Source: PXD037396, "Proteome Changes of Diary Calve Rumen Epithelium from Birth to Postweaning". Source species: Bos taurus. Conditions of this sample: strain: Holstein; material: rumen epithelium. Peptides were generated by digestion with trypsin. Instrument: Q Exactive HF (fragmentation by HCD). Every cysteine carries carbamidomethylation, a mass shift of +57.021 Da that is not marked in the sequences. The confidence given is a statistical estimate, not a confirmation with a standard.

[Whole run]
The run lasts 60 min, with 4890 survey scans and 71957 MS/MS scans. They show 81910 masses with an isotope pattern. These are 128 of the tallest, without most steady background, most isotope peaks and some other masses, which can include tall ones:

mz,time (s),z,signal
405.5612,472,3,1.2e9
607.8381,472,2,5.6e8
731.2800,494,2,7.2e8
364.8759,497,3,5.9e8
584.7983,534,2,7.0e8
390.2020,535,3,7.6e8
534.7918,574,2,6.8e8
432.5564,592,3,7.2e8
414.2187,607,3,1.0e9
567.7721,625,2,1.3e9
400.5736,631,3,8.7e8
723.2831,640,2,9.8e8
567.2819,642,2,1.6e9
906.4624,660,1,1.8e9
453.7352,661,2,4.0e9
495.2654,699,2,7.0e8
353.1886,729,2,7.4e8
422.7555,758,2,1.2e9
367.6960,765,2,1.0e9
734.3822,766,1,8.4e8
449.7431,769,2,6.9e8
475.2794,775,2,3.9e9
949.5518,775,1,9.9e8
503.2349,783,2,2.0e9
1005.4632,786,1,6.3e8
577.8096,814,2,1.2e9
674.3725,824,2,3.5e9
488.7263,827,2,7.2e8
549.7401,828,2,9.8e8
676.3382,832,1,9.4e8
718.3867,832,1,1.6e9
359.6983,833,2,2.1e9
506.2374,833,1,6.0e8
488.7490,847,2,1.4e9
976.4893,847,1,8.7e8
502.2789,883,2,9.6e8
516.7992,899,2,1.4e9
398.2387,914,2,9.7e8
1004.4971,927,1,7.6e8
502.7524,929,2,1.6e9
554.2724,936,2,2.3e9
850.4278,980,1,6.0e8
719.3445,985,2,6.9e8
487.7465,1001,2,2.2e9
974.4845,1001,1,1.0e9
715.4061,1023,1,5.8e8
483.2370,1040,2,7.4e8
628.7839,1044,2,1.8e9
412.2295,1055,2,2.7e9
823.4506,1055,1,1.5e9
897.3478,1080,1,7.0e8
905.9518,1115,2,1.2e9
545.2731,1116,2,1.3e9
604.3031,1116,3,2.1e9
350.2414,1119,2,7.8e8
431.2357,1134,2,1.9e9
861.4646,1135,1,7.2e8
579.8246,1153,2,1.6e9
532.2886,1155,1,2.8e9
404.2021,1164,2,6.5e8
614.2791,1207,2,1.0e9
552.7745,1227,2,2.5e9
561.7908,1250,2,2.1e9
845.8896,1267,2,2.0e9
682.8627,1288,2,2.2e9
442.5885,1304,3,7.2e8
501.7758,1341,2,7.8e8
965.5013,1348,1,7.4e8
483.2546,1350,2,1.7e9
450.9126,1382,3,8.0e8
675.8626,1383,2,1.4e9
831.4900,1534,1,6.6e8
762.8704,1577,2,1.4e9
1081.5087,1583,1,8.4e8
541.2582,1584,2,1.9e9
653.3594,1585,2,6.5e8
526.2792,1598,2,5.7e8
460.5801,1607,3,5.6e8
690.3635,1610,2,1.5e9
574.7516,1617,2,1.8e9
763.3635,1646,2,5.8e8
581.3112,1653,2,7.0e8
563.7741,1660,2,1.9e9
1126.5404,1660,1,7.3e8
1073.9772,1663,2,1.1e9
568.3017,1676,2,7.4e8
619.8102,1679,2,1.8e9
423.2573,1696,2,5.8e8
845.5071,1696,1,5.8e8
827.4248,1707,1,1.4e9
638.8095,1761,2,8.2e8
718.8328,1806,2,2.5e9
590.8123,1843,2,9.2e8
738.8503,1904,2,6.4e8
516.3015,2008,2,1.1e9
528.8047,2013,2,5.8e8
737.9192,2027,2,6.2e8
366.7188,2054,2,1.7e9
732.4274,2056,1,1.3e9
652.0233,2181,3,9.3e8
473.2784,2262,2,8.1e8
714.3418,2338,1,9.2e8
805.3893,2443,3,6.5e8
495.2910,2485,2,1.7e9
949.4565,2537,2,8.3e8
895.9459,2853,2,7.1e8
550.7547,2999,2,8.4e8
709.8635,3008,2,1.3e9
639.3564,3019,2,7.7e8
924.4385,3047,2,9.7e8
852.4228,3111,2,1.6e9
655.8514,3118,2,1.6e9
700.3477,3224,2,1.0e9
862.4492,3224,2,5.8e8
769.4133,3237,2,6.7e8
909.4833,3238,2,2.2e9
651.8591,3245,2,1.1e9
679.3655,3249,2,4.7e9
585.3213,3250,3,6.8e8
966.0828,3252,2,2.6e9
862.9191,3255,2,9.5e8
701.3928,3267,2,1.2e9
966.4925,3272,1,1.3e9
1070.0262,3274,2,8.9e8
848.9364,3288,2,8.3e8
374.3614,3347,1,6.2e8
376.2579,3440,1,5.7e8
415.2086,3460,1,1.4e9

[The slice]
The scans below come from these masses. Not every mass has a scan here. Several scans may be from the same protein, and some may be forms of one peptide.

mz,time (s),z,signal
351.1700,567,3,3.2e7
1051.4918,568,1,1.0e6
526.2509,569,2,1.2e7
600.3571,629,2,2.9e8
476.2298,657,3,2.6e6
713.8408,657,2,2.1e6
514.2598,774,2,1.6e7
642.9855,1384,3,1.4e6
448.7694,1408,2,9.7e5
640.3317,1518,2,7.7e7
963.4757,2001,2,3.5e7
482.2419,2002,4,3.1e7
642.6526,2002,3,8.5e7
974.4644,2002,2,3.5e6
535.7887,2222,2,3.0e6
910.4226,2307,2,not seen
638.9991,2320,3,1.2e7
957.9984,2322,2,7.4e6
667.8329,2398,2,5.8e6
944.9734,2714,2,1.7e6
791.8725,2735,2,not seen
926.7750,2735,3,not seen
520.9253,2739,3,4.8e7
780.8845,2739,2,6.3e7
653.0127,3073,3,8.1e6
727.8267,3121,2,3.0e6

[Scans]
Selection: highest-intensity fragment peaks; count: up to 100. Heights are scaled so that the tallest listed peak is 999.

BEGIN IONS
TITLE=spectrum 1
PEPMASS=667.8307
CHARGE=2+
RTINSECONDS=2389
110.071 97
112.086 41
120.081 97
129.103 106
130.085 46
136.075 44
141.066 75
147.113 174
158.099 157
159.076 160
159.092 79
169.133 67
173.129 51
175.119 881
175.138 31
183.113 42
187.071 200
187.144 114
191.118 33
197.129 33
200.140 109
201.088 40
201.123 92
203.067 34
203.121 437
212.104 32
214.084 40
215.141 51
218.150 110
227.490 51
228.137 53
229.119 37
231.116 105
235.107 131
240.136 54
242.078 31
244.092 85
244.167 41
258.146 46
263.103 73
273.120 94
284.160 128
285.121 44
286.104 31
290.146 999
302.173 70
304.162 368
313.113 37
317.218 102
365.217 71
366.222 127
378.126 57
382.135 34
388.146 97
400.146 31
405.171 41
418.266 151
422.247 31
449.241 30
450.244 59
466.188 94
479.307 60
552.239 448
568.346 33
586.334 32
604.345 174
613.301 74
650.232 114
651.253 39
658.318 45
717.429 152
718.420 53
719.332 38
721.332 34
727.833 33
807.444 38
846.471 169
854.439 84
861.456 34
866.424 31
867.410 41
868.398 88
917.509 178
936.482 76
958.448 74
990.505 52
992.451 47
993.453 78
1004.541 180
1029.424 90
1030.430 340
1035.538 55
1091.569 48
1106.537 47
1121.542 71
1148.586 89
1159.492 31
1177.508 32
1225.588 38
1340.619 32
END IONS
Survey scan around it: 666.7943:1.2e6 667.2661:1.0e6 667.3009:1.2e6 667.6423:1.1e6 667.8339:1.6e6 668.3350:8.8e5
Peptide: ADGSSAELWTGLK (99%)
Matched peaks:
129.103: y1-H2O
130.085: y1-NH3
147.113: y1
159.076: a2
159.092: imm W
187.071: b2
244.092: b3
313.113: b4-H2O
317.218: y3
400.146: b5-H2O
418.266: y4
586.334: y5-H2O
604.345: y5
717.429: y6
846.471: y7
917.509: y8
1004.541: y9
1091.569: y10
1148.586: y11

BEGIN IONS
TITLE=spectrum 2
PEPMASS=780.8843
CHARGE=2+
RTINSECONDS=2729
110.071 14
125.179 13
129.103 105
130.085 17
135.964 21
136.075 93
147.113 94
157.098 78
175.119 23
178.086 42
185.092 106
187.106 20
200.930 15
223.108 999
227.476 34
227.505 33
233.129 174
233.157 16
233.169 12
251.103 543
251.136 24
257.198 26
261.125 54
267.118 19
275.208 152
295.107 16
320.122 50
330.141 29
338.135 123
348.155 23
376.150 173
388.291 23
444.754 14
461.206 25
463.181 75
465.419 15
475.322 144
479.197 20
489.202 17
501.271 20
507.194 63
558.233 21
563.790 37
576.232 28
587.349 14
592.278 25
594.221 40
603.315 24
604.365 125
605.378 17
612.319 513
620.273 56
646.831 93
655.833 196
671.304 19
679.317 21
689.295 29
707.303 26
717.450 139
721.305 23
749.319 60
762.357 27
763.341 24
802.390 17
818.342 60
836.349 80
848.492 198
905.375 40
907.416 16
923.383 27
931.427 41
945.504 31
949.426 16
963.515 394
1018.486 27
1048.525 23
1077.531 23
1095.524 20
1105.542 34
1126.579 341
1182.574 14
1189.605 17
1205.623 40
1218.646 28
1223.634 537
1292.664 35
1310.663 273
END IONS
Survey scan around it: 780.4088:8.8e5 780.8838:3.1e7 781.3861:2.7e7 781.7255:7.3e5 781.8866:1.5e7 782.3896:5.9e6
Peptide: SYSPYDMLESIKK (99%)
Matched peaks:
129.103: y1-H2O
130.085: y1-NH3
136.075: imm Y
147.113: y1
157.098: int(SP-CO)
185.092: int(SP)
223.108: a2
233.129: int(PY-CO)
251.103: b2
257.198: y2-H2O
261.125: int(PY)
275.208: y2
320.122: b3-H2O
330.141: int(YSP-H2O)
338.135: b3
348.155: int(YSP)
376.150: int(PYD)
388.291: y3
461.206: int(MLES)
463.181: int(SPYD)
475.322: y4
489.202: int(DMLE)
563.790: y9 2+
603.315: y10-H2O 2+
604.365: y5
612.319: y10 2+
620.273: int(PYDML)
646.831: y11-H2O 2+
655.833: y11 2+
717.450: y6
749.319: int(PYDMLE)
848.492: y7
945.504: y8-H2O
963.515: y8
1126.579: y9
1205.623: y10-H2O
1223.634: y10
1292.664: y11-H2O
1310.663: y11

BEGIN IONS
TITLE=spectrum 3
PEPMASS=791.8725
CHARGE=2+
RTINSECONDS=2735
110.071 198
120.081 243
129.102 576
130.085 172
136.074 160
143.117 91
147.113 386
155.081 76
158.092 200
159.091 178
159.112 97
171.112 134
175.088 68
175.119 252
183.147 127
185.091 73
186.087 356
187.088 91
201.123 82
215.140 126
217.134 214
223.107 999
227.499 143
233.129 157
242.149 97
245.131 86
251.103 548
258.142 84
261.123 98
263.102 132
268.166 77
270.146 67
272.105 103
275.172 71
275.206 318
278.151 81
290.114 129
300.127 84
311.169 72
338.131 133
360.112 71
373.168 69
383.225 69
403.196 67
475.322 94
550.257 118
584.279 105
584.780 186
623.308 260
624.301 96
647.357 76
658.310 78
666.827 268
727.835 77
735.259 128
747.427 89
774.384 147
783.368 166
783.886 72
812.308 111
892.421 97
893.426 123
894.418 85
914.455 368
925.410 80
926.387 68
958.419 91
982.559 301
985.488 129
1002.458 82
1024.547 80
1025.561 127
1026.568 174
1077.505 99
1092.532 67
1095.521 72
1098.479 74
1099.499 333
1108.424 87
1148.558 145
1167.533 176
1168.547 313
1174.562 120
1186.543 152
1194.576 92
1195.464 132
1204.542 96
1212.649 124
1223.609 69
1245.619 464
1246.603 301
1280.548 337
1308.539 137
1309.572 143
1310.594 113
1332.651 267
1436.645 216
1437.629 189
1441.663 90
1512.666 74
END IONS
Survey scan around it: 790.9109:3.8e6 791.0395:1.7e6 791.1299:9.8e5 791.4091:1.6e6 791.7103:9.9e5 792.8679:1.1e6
Against scan 2, the neutral mass is about 21.98 Da heavier. Shared peaks include scan 2's b2, b3, y1, y2 and y4. Shifted by that mass, divided by the ion's charge: scan 2's y8 to 985.488, y9 to 1148.558, y10 to 1245.619, y10 2+ to 623.308, y11 to 1332.651.
Peptide: SYSPYDMLESIKK and a sodium ion in place of a proton (+21.982 Da), position not fixed by the fragments (90%)
Matched peaks:
129.102: y1-H2O
130.085: y1-NH3
136.074: imm Y
147.113: y1
223.107: a2
251.103: b2
275.206: y2
338.131: b3
475.322: y4
623.308: y10 2+
658.310: y11-NH3 2+
666.827: y11 2+
735.259: b6
783.368: precursor-NH3 2+
985.488: y8
1108.424: b9
1148.558: y9
1195.464: b10
1245.619: y10
1280.548: a11
1308.539: b11
1332.651: y11
1436.645: b12

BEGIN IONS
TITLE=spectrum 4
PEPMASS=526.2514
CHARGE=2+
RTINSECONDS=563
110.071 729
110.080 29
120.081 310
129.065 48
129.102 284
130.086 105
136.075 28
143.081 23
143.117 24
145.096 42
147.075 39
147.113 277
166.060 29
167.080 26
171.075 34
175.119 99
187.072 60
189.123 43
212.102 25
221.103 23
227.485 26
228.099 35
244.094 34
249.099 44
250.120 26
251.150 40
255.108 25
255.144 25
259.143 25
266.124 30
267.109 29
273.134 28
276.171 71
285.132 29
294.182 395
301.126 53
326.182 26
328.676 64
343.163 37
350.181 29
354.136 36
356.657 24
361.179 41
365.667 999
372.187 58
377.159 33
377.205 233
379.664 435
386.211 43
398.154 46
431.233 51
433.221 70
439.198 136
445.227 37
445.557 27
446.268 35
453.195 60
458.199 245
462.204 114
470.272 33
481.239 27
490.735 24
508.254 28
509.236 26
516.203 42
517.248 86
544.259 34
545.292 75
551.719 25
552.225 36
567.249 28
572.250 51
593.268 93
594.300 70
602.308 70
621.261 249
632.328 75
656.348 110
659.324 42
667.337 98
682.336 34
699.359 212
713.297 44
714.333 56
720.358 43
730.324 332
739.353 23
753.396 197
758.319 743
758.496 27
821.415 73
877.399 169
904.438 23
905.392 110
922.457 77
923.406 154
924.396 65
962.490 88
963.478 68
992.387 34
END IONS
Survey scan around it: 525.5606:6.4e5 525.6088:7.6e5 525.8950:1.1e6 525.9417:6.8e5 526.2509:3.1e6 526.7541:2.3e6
Peptide: ADRDYHFK (99%)
Matched peaks:
110.071: imm H
120.081: imm F
129.102: y1-H2O
130.086: y1-NH3
136.075: imm Y
147.113: y1
187.072: b2
276.171: y2-H2O
285.132: int(HF)
294.182: y2
379.664: b6 2+
431.233: y3
433.221: y6 2+
453.195: b7 2+
458.199: b4
490.735: y7 2+
517.248: precursor-H2O 2+
593.268: a5
594.300: y4
621.261: b5
730.324: a6
758.319: b6
877.399: a7
905.392: b7

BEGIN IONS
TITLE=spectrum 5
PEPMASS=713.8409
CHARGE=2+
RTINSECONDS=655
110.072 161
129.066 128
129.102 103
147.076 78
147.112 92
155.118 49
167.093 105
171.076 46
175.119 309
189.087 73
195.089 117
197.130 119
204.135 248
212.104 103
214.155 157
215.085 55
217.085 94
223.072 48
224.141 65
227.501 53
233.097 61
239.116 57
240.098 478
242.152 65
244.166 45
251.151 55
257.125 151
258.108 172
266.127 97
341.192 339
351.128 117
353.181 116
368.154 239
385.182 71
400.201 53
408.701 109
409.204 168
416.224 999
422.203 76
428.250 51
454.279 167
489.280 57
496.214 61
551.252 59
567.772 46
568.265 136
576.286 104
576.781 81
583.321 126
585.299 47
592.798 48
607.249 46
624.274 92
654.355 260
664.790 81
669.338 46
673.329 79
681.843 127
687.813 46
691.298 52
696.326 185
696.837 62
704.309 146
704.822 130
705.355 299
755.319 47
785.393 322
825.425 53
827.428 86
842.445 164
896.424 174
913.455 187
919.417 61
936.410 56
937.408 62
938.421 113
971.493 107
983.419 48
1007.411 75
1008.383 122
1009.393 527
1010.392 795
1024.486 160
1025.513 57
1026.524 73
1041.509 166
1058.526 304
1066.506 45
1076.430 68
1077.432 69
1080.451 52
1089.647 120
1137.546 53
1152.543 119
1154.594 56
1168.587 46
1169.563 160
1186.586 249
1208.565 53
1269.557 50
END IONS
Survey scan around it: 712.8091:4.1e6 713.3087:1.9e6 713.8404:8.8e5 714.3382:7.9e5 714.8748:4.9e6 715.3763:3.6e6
Peptide: EQQQQMAELHGK (99%)
Matched peaks:
110.072: imm H
129.102: y1-H2O
147.112: y1
204.135: y2
240.098: b2-H2O
258.108: b2
341.192: y3
368.154: b3-H2O
385.182: int(QQQ)
454.279: y4
496.214: b4-H2O
576.286: y10-H2O 2+
576.781: y10-NH3 2+
583.321: y5
585.299: y10 2+
624.274: b5-H2O
654.355: y6
704.822: precursor-H2O 2+
755.319: b6-H2O
785.393: y7
896.424: y8-NH3
913.455: y8
1024.486: y9-NH3
1041.509: y9
1152.543: y10-NH3
1169.563: y10

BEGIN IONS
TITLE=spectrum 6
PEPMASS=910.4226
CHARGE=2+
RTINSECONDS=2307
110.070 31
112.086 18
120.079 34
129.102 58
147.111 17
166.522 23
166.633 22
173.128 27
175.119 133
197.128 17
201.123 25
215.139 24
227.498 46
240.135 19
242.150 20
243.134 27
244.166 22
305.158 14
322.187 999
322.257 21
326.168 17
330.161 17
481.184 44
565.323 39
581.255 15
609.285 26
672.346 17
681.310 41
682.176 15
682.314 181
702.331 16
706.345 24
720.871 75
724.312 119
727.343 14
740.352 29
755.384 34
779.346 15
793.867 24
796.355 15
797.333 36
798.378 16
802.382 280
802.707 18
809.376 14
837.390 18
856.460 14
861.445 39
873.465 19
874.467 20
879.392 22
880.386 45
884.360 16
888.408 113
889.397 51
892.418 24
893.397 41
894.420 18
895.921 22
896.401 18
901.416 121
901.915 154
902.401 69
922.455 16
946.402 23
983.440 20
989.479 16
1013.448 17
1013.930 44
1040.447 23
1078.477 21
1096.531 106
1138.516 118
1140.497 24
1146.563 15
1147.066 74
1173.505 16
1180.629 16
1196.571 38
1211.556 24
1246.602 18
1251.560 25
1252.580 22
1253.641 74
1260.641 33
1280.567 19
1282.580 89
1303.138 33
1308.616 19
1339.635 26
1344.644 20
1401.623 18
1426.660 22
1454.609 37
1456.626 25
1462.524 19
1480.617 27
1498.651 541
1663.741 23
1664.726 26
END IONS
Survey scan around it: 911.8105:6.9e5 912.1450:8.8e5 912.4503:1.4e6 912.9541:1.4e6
Peptide: TDLEKDIVSDTSGDFR with a sodium ion in place of a proton (+21.982 Da); the site is not settled (90%)
Matched peaks:
112.086: imm R-NH3
120.079: imm F
175.119: y1
305.158: y2-NH3
322.187: y2
330.161: b3
481.184: b4
609.285: b5
682.314: y6
724.312: b6
779.346: y7-H2O
793.867: y14-NH3 2+
797.333: y7
802.382: y14 2+
837.390: b7
884.360: y8
901.416: precursor-H2O 2+
901.915: precursor-NH3 2+
983.440: y9
1096.531: y10
1138.516: b10
1211.556: y11
1308.616: b12-H2O
1339.635: y12
1480.617: b14-H2O
1498.651: b14

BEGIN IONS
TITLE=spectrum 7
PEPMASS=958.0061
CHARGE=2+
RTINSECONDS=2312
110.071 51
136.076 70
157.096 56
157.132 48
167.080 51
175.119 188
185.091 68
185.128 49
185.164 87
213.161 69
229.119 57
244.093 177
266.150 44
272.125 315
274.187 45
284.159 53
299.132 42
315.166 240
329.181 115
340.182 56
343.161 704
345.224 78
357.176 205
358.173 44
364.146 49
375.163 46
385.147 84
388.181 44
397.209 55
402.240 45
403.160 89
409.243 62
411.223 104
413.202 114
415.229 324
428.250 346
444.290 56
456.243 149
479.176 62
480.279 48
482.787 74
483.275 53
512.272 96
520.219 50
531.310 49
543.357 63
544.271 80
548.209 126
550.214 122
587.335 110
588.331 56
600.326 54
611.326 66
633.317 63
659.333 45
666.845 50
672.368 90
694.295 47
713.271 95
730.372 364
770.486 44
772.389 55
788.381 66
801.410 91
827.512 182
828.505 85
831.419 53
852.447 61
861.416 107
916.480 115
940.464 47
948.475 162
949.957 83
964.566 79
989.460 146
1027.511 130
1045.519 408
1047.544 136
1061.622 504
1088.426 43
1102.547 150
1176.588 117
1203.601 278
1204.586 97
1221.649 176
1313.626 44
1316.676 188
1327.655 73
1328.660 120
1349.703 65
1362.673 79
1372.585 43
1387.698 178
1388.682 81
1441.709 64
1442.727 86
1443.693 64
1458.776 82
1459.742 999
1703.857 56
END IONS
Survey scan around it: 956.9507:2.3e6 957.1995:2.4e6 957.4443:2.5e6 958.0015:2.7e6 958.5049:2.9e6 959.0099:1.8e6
Peptide: VGDAIPSVEVFEKEPGNK (90%)
Matched peaks:
157.096: b2
244.093: int(GDA)
266.150: int(PSV-H2O)
272.125: b3
284.159: int(PSV)
315.166: a4
343.161: b4
357.176: int(GDAI)
397.209: int(DAIP)
413.202: int(PSVE)
415.229: y4
428.250: a5
456.243: b5
512.272: int(PSVEV)
544.271: y5
659.333: int(PSVEVF)
672.368: y6
730.372: y13 2+
801.410: y7
948.475: y8
1047.544: y9
1176.588: y10
1362.673: y12
1442.727: y13-NH3
1459.742: y13

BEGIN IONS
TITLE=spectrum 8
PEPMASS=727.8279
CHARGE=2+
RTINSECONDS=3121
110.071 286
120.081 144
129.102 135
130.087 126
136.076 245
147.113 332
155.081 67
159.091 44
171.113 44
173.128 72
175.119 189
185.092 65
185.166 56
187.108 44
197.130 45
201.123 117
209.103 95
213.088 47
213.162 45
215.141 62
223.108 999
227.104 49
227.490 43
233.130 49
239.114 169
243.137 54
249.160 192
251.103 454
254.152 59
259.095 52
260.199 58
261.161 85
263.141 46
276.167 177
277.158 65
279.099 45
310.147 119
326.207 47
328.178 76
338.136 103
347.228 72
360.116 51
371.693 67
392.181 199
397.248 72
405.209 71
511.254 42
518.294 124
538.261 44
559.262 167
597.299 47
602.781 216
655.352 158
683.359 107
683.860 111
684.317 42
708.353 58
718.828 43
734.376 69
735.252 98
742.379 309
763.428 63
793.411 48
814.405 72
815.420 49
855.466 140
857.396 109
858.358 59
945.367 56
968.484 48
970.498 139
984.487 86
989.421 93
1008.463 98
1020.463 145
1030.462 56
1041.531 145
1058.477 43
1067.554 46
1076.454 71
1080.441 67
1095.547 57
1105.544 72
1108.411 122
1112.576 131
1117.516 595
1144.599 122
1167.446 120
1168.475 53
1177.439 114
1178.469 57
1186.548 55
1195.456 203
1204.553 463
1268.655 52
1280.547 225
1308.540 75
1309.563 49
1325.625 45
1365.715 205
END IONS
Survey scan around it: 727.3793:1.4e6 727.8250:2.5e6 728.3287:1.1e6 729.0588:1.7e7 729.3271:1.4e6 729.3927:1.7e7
Against scan 3, the neutral mass is about 128.09 Da lighter. Shared peaks include that scan's b2, b3, b6, b9, b10, b11 and y1. Moved by the same mass, divided by the ion's charge: scan 3's y4 to 347.228 (y3 here), y8 to 857.396 (y7 here), y9 to 1020.463 (y8 here), y10 to 1117.516 (y9 here), y10 2+ to 559.262 (y9 2+ here).
Peptide: SYSPYDMLESIK with a sodium ion in place of a proton (+21.982 Da); the site is not settled (90%)
Matched peaks:
129.102: y1-H2O
130.087: y1-NH3
136.076: imm Y
147.113: y1
173.128: int(SI-CO)
185.092: int(SP)
201.123: int(SI)
223.108: a2
251.103: b2
260.199: y2
338.136: b3
347.228: y3
559.262: y9 2+
602.781: y10 2+
684.317: y11 2+
718.828: precursor-H2O 2+
735.252: b6
857.396: y7
1020.463: y8
1108.411: b9
1117.516: y9
1177.439: b10-H2O
1186.548: y10-H2O
1195.456: b10
1204.553: y10
1280.547: a11
1308.540: b11

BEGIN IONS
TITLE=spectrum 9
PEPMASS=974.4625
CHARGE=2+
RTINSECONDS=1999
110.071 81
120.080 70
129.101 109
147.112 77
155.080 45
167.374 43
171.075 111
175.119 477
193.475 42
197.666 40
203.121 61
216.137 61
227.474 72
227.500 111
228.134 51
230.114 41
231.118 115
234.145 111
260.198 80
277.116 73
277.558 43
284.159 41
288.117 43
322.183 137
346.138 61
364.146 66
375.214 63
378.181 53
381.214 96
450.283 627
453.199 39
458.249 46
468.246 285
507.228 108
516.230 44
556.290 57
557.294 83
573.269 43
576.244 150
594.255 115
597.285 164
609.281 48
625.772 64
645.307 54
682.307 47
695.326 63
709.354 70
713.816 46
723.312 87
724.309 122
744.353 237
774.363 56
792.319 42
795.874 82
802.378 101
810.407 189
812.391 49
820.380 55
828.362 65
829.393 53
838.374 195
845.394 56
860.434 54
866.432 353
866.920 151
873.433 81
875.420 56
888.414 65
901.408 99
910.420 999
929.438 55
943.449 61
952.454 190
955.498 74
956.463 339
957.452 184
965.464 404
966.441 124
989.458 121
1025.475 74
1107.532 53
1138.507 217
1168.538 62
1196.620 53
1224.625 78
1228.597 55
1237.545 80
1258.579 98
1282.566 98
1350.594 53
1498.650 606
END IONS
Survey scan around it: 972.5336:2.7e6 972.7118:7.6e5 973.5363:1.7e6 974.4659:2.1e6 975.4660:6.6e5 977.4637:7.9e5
Peptide: TDLEKDIVSDTSGDFRK + a sodium ion in place of a proton (+21.982 Da) (site open) (40%) or none of these (60%)
Matched peaks:
120.080: imm F
129.101: y1-H2O
147.112: y1
450.283: y3
609.281: b5
709.354: y6
724.309: b6
810.407: y7
820.380: b7-NH3
901.408: b16 2+
965.464: precursor-H2O 2+
1138.507: b10
1224.625: y11
1498.650: b14

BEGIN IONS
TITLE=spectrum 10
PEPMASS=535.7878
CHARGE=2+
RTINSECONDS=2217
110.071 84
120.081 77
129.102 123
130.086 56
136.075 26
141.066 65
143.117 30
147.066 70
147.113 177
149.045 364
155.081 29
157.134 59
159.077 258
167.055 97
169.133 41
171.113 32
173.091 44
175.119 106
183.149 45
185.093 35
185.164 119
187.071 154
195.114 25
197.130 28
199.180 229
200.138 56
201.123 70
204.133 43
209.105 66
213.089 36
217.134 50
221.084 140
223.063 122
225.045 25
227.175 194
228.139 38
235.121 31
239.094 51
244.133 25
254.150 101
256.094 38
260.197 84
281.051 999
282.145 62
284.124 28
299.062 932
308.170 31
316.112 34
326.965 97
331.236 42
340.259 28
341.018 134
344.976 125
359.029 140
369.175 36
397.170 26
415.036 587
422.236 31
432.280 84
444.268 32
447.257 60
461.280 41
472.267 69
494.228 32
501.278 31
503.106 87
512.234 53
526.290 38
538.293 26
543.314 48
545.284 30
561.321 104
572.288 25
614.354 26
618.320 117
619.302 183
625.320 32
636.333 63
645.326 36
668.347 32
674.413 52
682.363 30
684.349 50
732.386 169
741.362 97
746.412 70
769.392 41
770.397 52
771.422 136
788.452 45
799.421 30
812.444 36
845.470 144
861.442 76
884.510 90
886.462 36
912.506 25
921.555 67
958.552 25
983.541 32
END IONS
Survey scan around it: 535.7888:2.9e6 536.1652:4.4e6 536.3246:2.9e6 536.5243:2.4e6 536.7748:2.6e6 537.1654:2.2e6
Peptide: DALN(-nh3)IETAIK (40%) or none of these (60%)
Matched peaks:
129.102: y1-H2O
130.086: y1-NH3
147.113: y1
159.077: a2
187.071: b2
260.197: y2
282.145: b3-H2O
331.236: y3
369.175: a4
397.170: b4
432.280: y4
543.314: y5-H2O
561.321: y5
674.413: y6
771.422: y7
884.510: y8

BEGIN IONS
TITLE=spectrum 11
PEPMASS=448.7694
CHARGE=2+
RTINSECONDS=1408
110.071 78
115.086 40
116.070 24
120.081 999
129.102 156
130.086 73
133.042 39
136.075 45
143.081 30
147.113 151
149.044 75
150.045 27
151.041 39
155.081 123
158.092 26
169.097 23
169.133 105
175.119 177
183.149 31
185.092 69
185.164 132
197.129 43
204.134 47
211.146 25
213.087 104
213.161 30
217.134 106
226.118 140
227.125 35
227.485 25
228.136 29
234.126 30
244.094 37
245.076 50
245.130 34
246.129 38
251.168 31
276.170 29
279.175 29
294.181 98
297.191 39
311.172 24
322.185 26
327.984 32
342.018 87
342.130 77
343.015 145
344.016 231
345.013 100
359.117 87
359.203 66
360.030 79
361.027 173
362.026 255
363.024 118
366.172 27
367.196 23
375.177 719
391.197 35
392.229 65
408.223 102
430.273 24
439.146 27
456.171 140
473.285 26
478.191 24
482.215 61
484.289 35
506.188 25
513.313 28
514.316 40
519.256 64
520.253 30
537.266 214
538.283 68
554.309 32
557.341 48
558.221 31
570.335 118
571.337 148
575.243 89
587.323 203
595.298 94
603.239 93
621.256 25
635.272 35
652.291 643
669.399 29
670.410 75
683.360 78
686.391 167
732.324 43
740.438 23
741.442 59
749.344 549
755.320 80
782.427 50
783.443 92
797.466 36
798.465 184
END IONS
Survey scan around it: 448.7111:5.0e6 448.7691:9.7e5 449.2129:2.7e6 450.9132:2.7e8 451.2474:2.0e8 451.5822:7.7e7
Peptide: GAVVPGAGLR (30%) or none of these (70%)
Matched peaks:
158.092: y1-NH3
175.119: y1
228.136: b3
473.285: y5
570.335: y6
669.399: y7

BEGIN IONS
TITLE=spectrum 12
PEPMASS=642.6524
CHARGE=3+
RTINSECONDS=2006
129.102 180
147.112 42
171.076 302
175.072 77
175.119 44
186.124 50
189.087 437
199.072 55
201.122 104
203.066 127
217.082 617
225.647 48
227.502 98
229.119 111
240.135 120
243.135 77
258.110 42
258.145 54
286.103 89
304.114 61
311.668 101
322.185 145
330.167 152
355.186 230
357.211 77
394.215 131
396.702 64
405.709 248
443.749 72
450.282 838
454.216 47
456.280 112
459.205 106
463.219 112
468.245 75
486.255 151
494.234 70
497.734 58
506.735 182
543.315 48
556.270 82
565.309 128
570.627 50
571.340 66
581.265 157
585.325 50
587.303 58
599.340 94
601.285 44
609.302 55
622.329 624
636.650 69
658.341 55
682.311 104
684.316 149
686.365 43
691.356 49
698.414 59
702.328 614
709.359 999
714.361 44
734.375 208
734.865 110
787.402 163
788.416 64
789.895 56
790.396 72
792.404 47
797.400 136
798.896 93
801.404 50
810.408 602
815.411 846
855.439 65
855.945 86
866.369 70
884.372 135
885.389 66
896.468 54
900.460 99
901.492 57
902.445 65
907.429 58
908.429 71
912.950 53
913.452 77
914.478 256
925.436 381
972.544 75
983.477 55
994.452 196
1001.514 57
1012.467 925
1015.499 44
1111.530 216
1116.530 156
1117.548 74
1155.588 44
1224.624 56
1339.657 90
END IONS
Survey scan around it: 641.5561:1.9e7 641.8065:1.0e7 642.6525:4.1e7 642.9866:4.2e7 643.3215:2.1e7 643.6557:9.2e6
Against scan 6, the neutral mass is about 106.10 Da heavier. Shared peaks include scan 6's b3. Moved by the same mass, divided by the ion's charge: that scan's b4 to 587.303 (b5 here), y14 2+ to 855.439 (y15 2+ here).
Peptide: TDLEKDIVSDTSGDFRK (99%)
Matched peaks:
129.102: y1-H2O
147.112: y1
175.072: int(SD-CO)
189.087: a2
199.072: b2-H2O
201.122: int(DL-CO)
203.066: int(SD)
217.082: b2
225.647: y3 2+
229.119: int(DL)
240.135: int(EK-H2O)
243.135: int(LE)
258.145: int(EK)
286.103: int(SDT-H2O)
304.114: int(SDT)
311.668: y5 2+
330.167: b3
355.186: y6 2+
357.211: int(KDI)
396.702: y7-H2O 2+
405.709: y7 2+
450.282: y3
454.216: y8-H2O 2+
456.280: int(KDIV)
459.205: b4
463.219: y8 2+
486.255: int(DLEK)
497.734: y9-H2O 2+
506.735: y9 2+
556.270: y10 2+
565.309: y4
570.627: y15 3+
587.303: b5
609.302: b11 2+
622.329: y5
636.650: precursor-H2O 3+
684.316: b6-H2O
691.356: y6-H2O
702.328: b6
709.359: y6
734.375: y13 2+
789.895: y14-H2O 2+
790.396: y14-H2O 2+ 13C
792.404: y7-H2O
797.400: b7-H2O
798.896: y14 2+
810.408: y7
815.411: b7
855.439: y15 2+
855.945: y15 2+ 13C
896.468: b8-H2O
907.429: y8-H2O
912.950: y16 2+
913.452: y16 2+ 13C
914.478: b8
925.436: y8
994.452: y9-H2O
1001.514: b9
1012.467: y9
1111.530: y10
1116.530: b10
1224.624: y11
1339.657: y12

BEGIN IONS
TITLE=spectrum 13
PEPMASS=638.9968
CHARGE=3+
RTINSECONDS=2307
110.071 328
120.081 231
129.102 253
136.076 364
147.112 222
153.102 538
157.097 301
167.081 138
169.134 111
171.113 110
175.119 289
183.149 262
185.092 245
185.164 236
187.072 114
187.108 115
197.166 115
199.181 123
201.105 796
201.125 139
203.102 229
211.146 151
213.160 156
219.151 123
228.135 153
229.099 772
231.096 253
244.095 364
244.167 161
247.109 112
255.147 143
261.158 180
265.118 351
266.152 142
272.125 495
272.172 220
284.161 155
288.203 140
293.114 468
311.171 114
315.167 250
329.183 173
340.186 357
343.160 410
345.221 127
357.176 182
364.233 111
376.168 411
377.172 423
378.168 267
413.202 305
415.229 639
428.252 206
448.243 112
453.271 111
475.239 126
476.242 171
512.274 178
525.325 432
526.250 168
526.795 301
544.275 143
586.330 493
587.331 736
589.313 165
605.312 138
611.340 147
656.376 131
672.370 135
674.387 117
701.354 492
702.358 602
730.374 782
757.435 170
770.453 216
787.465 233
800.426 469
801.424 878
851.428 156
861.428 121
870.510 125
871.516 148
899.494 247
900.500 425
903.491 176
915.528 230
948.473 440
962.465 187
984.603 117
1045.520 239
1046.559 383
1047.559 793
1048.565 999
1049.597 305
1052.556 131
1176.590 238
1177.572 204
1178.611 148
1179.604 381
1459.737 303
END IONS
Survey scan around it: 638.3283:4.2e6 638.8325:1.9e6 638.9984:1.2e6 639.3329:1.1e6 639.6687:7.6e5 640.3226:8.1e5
The same neutral mass as scan 7, in a different charge state and at about the same time. Shared peaks include that scan's y5, y6, y7, y8, y9, y10, y13 and y13 2+.
Peptide: VGDAIPSVEVFEKEPGNK (99%)
Matched peaks:
120.081: imm F
129.102: a2
147.112: y1
157.097: b2
244.095: int(GDA)
261.158: y2
266.152: int(PSV-H2O)
272.125: b3
284.161: int(PSV)
315.167: a4
343.160: b4
357.176: int(GDAI)
413.202: int(PSVE)
415.229: y4
512.274: int(PSVEV)
544.275: y5
672.370: y6
730.374: y13 2+
801.424: y7
948.473: y8
1047.559: y9
1048.565: y9 13C
1176.590: y10
1459.737: y13

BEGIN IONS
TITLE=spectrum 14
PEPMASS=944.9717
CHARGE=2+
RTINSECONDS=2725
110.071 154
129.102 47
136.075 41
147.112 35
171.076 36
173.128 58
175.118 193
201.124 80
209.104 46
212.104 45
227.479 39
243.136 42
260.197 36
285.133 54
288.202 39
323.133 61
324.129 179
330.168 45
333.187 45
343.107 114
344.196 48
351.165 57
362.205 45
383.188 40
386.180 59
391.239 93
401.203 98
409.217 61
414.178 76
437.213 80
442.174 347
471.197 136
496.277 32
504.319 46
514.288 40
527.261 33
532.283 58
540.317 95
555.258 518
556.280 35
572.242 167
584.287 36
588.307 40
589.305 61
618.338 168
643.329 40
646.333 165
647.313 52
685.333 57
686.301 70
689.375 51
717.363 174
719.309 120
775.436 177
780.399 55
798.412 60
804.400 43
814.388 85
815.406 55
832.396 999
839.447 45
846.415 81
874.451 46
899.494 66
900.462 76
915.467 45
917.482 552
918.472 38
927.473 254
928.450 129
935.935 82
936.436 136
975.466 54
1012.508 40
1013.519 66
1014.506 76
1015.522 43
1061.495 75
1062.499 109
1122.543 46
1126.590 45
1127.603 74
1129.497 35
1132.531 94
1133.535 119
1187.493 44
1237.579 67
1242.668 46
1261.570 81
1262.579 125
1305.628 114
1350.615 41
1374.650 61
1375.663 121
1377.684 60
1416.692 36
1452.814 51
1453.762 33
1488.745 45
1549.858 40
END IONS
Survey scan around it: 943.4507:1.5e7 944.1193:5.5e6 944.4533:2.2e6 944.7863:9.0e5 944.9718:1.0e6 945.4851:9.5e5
Peptide: SIEALLEASQ(deam)AQDAQASR (95%)
Matched peaks:
173.128: a2
175.118: y1
201.124: b2
330.168: b3
333.187: y3
383.188: b4-H2O
401.203: b4
496.277: b5-H2O
514.288: b5
532.283: y5
647.313: y6
780.399: y15 2+
846.415: y8
936.436: precursor-NH3 2+
975.466: y9
1062.499: y10
1133.535: y11
1262.579: y12
1375.663: y13
1488.745: y14

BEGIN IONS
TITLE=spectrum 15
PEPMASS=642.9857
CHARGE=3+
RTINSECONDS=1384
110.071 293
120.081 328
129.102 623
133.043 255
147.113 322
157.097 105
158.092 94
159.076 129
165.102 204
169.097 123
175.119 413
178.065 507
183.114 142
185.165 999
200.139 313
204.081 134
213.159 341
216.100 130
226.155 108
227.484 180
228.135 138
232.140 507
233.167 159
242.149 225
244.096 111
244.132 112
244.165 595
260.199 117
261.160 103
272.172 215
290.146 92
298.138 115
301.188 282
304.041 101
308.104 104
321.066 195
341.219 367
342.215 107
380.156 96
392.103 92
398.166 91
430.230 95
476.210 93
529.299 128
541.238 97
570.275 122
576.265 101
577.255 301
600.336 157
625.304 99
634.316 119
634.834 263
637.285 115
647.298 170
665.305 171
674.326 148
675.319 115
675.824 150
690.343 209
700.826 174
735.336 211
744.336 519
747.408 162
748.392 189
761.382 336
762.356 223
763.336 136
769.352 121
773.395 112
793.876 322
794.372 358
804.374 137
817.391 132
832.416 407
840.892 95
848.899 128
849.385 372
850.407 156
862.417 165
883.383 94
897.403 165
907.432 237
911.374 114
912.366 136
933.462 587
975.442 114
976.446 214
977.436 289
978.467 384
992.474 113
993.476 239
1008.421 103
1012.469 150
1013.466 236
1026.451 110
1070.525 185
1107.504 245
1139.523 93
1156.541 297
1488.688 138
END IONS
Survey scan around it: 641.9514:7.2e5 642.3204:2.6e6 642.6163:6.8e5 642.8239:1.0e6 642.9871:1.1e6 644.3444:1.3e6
Peptide: VIQVSAGDSHTAALTEDGR (99%)
Matched peaks:
110.071: imm H
158.092: y1-NH3
175.119: y1
185.165: a2
213.159: b2
232.140: y2
341.219: b3
476.210: y4
570.275: y11-H2O 2+
577.255: y5
665.305: y13 2+
690.343: y6
700.826: y14 2+
735.336: y15-H2O 2+
744.336: y15 2+
761.382: y7
793.876: y16 2+
794.372: y16 2+ 13C
832.416: y8
848.899: y17-H2O 2+
849.385: y17-NH3 2+
933.462: y9
1070.525: y10
Probable second peptide in the scan: CCAADDKEACFAVEGPK (3+), giving y1 147.113, y2 244.165, y3 301.188, b2 321.066, b3 392.103, y4 430.230, y5 529.299, y6 600.336, y7 747.408, y8 907.432, y9 978.467

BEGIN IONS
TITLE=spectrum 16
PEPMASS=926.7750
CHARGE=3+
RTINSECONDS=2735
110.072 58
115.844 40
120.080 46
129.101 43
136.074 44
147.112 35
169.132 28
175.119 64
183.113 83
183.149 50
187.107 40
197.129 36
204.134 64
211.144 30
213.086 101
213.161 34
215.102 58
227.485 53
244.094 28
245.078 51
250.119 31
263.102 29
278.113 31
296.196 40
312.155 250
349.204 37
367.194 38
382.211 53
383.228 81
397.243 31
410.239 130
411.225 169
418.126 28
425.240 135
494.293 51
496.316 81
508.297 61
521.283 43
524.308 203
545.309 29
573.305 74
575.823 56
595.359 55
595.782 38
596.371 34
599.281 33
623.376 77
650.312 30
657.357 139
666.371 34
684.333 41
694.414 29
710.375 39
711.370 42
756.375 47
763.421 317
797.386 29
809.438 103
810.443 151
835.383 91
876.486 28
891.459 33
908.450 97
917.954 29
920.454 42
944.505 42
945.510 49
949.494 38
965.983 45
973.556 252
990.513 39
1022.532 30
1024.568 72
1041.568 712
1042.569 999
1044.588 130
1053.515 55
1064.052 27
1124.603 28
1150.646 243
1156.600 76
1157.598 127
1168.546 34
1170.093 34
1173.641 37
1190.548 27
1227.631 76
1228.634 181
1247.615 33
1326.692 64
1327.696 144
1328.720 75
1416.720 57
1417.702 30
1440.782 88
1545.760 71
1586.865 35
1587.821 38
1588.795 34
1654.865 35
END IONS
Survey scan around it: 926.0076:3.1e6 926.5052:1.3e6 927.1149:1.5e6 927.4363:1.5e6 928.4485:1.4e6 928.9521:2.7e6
Peptide: VDFDEELSGAAVEGGEEAPIPSAPVHR (90%)
Matched peaks:
110.072: imm H
120.080: imm F
175.119: y1
187.107: a2
215.102: b2
382.211: y7 2+
508.297: y4
666.371: y6
763.421: y7
965.983: y20 2+
973.556: y9
1022.532: y21 2+
1044.588: y10
1156.600: y11-NH3
1173.641: y11
1416.720: y14
1545.760: y15

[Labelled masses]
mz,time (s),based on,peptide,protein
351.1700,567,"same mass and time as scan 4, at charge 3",ADRDYHFK,NPM1
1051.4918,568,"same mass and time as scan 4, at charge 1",ADRDYHFK,NPM1
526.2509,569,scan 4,ADRDYHFK,NPM1
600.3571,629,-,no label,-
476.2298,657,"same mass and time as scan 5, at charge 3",EQQQQMAELHGK,RRBP1
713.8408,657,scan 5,EQQQQMAELHGK,RRBP1
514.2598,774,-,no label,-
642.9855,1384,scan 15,VIQVSAGDSHTAALTEDGR,RCC1
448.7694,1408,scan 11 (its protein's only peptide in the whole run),GAVVPGAGLR (only a guess),"ZBTB22, if the peptide is right (rests on one peptide)"
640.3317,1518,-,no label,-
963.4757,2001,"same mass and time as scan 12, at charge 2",TDLEKDIVSDTSGDFRK,ANXA2
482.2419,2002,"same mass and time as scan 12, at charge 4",TDLEKDIVSDTSGDFRK,ANXA2
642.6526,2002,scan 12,TDLEKDIVSDTSGDFRK,ANXA2
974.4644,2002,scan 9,"TDLEKDIVSDTSGDFRK, carrying a sodium ion in place of a proton (+21.982 Da) at an undetermined site (only a guess)","ANXA2, if the peptide is right"
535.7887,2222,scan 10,DALN(-nh3)IETAIK (only a guess),"ANXA2, if the peptide is right"
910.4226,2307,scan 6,TDLEKDIVSDTSGDFR + a sodium ion in place of a proton (+21.982 Da) (site open),ANXA2
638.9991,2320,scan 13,VGDAIPSVEVFEKEPGNK,PRDX5
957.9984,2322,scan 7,VGDAIPSVEVFEKEPGNK,PRDX5
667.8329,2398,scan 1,ADGSSAELWTGLK,SELENOH
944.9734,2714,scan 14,SIEALLEASQ(deam)AQDAQASR,RRBP1
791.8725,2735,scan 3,SYSPYDMLESIKK + a sodium ion in place of a proton (+21.982 Da) (site open),ANXA2
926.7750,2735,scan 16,VDFDEELSGAAVEGGEEAPIPSAPVHR,TOP2B
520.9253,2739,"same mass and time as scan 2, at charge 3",SYSPYDMLESIKK,ANXA2
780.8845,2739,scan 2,SYSPYDMLESIKK,ANXA2
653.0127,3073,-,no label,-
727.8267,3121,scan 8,SYSPYDMLESIK + a sodium ion in place of a proton (+21.982 Da) (site open),ANXA2

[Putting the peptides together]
- Scans 2, 3, 6, 8 and 12: 4 peptides of Annexin A2 (ANXA2, P04272). These scans cover residues 153-169 and 234-246 of its 339 residues. Scans 9 and 10 may belong here too.
- Scans 5 and 14: 2 peptides of Ribosome binding protein 1 (RRBP1, F1MDC1). These scans cover residues 1062-1073 and 1111-1128 of its 1551 residues.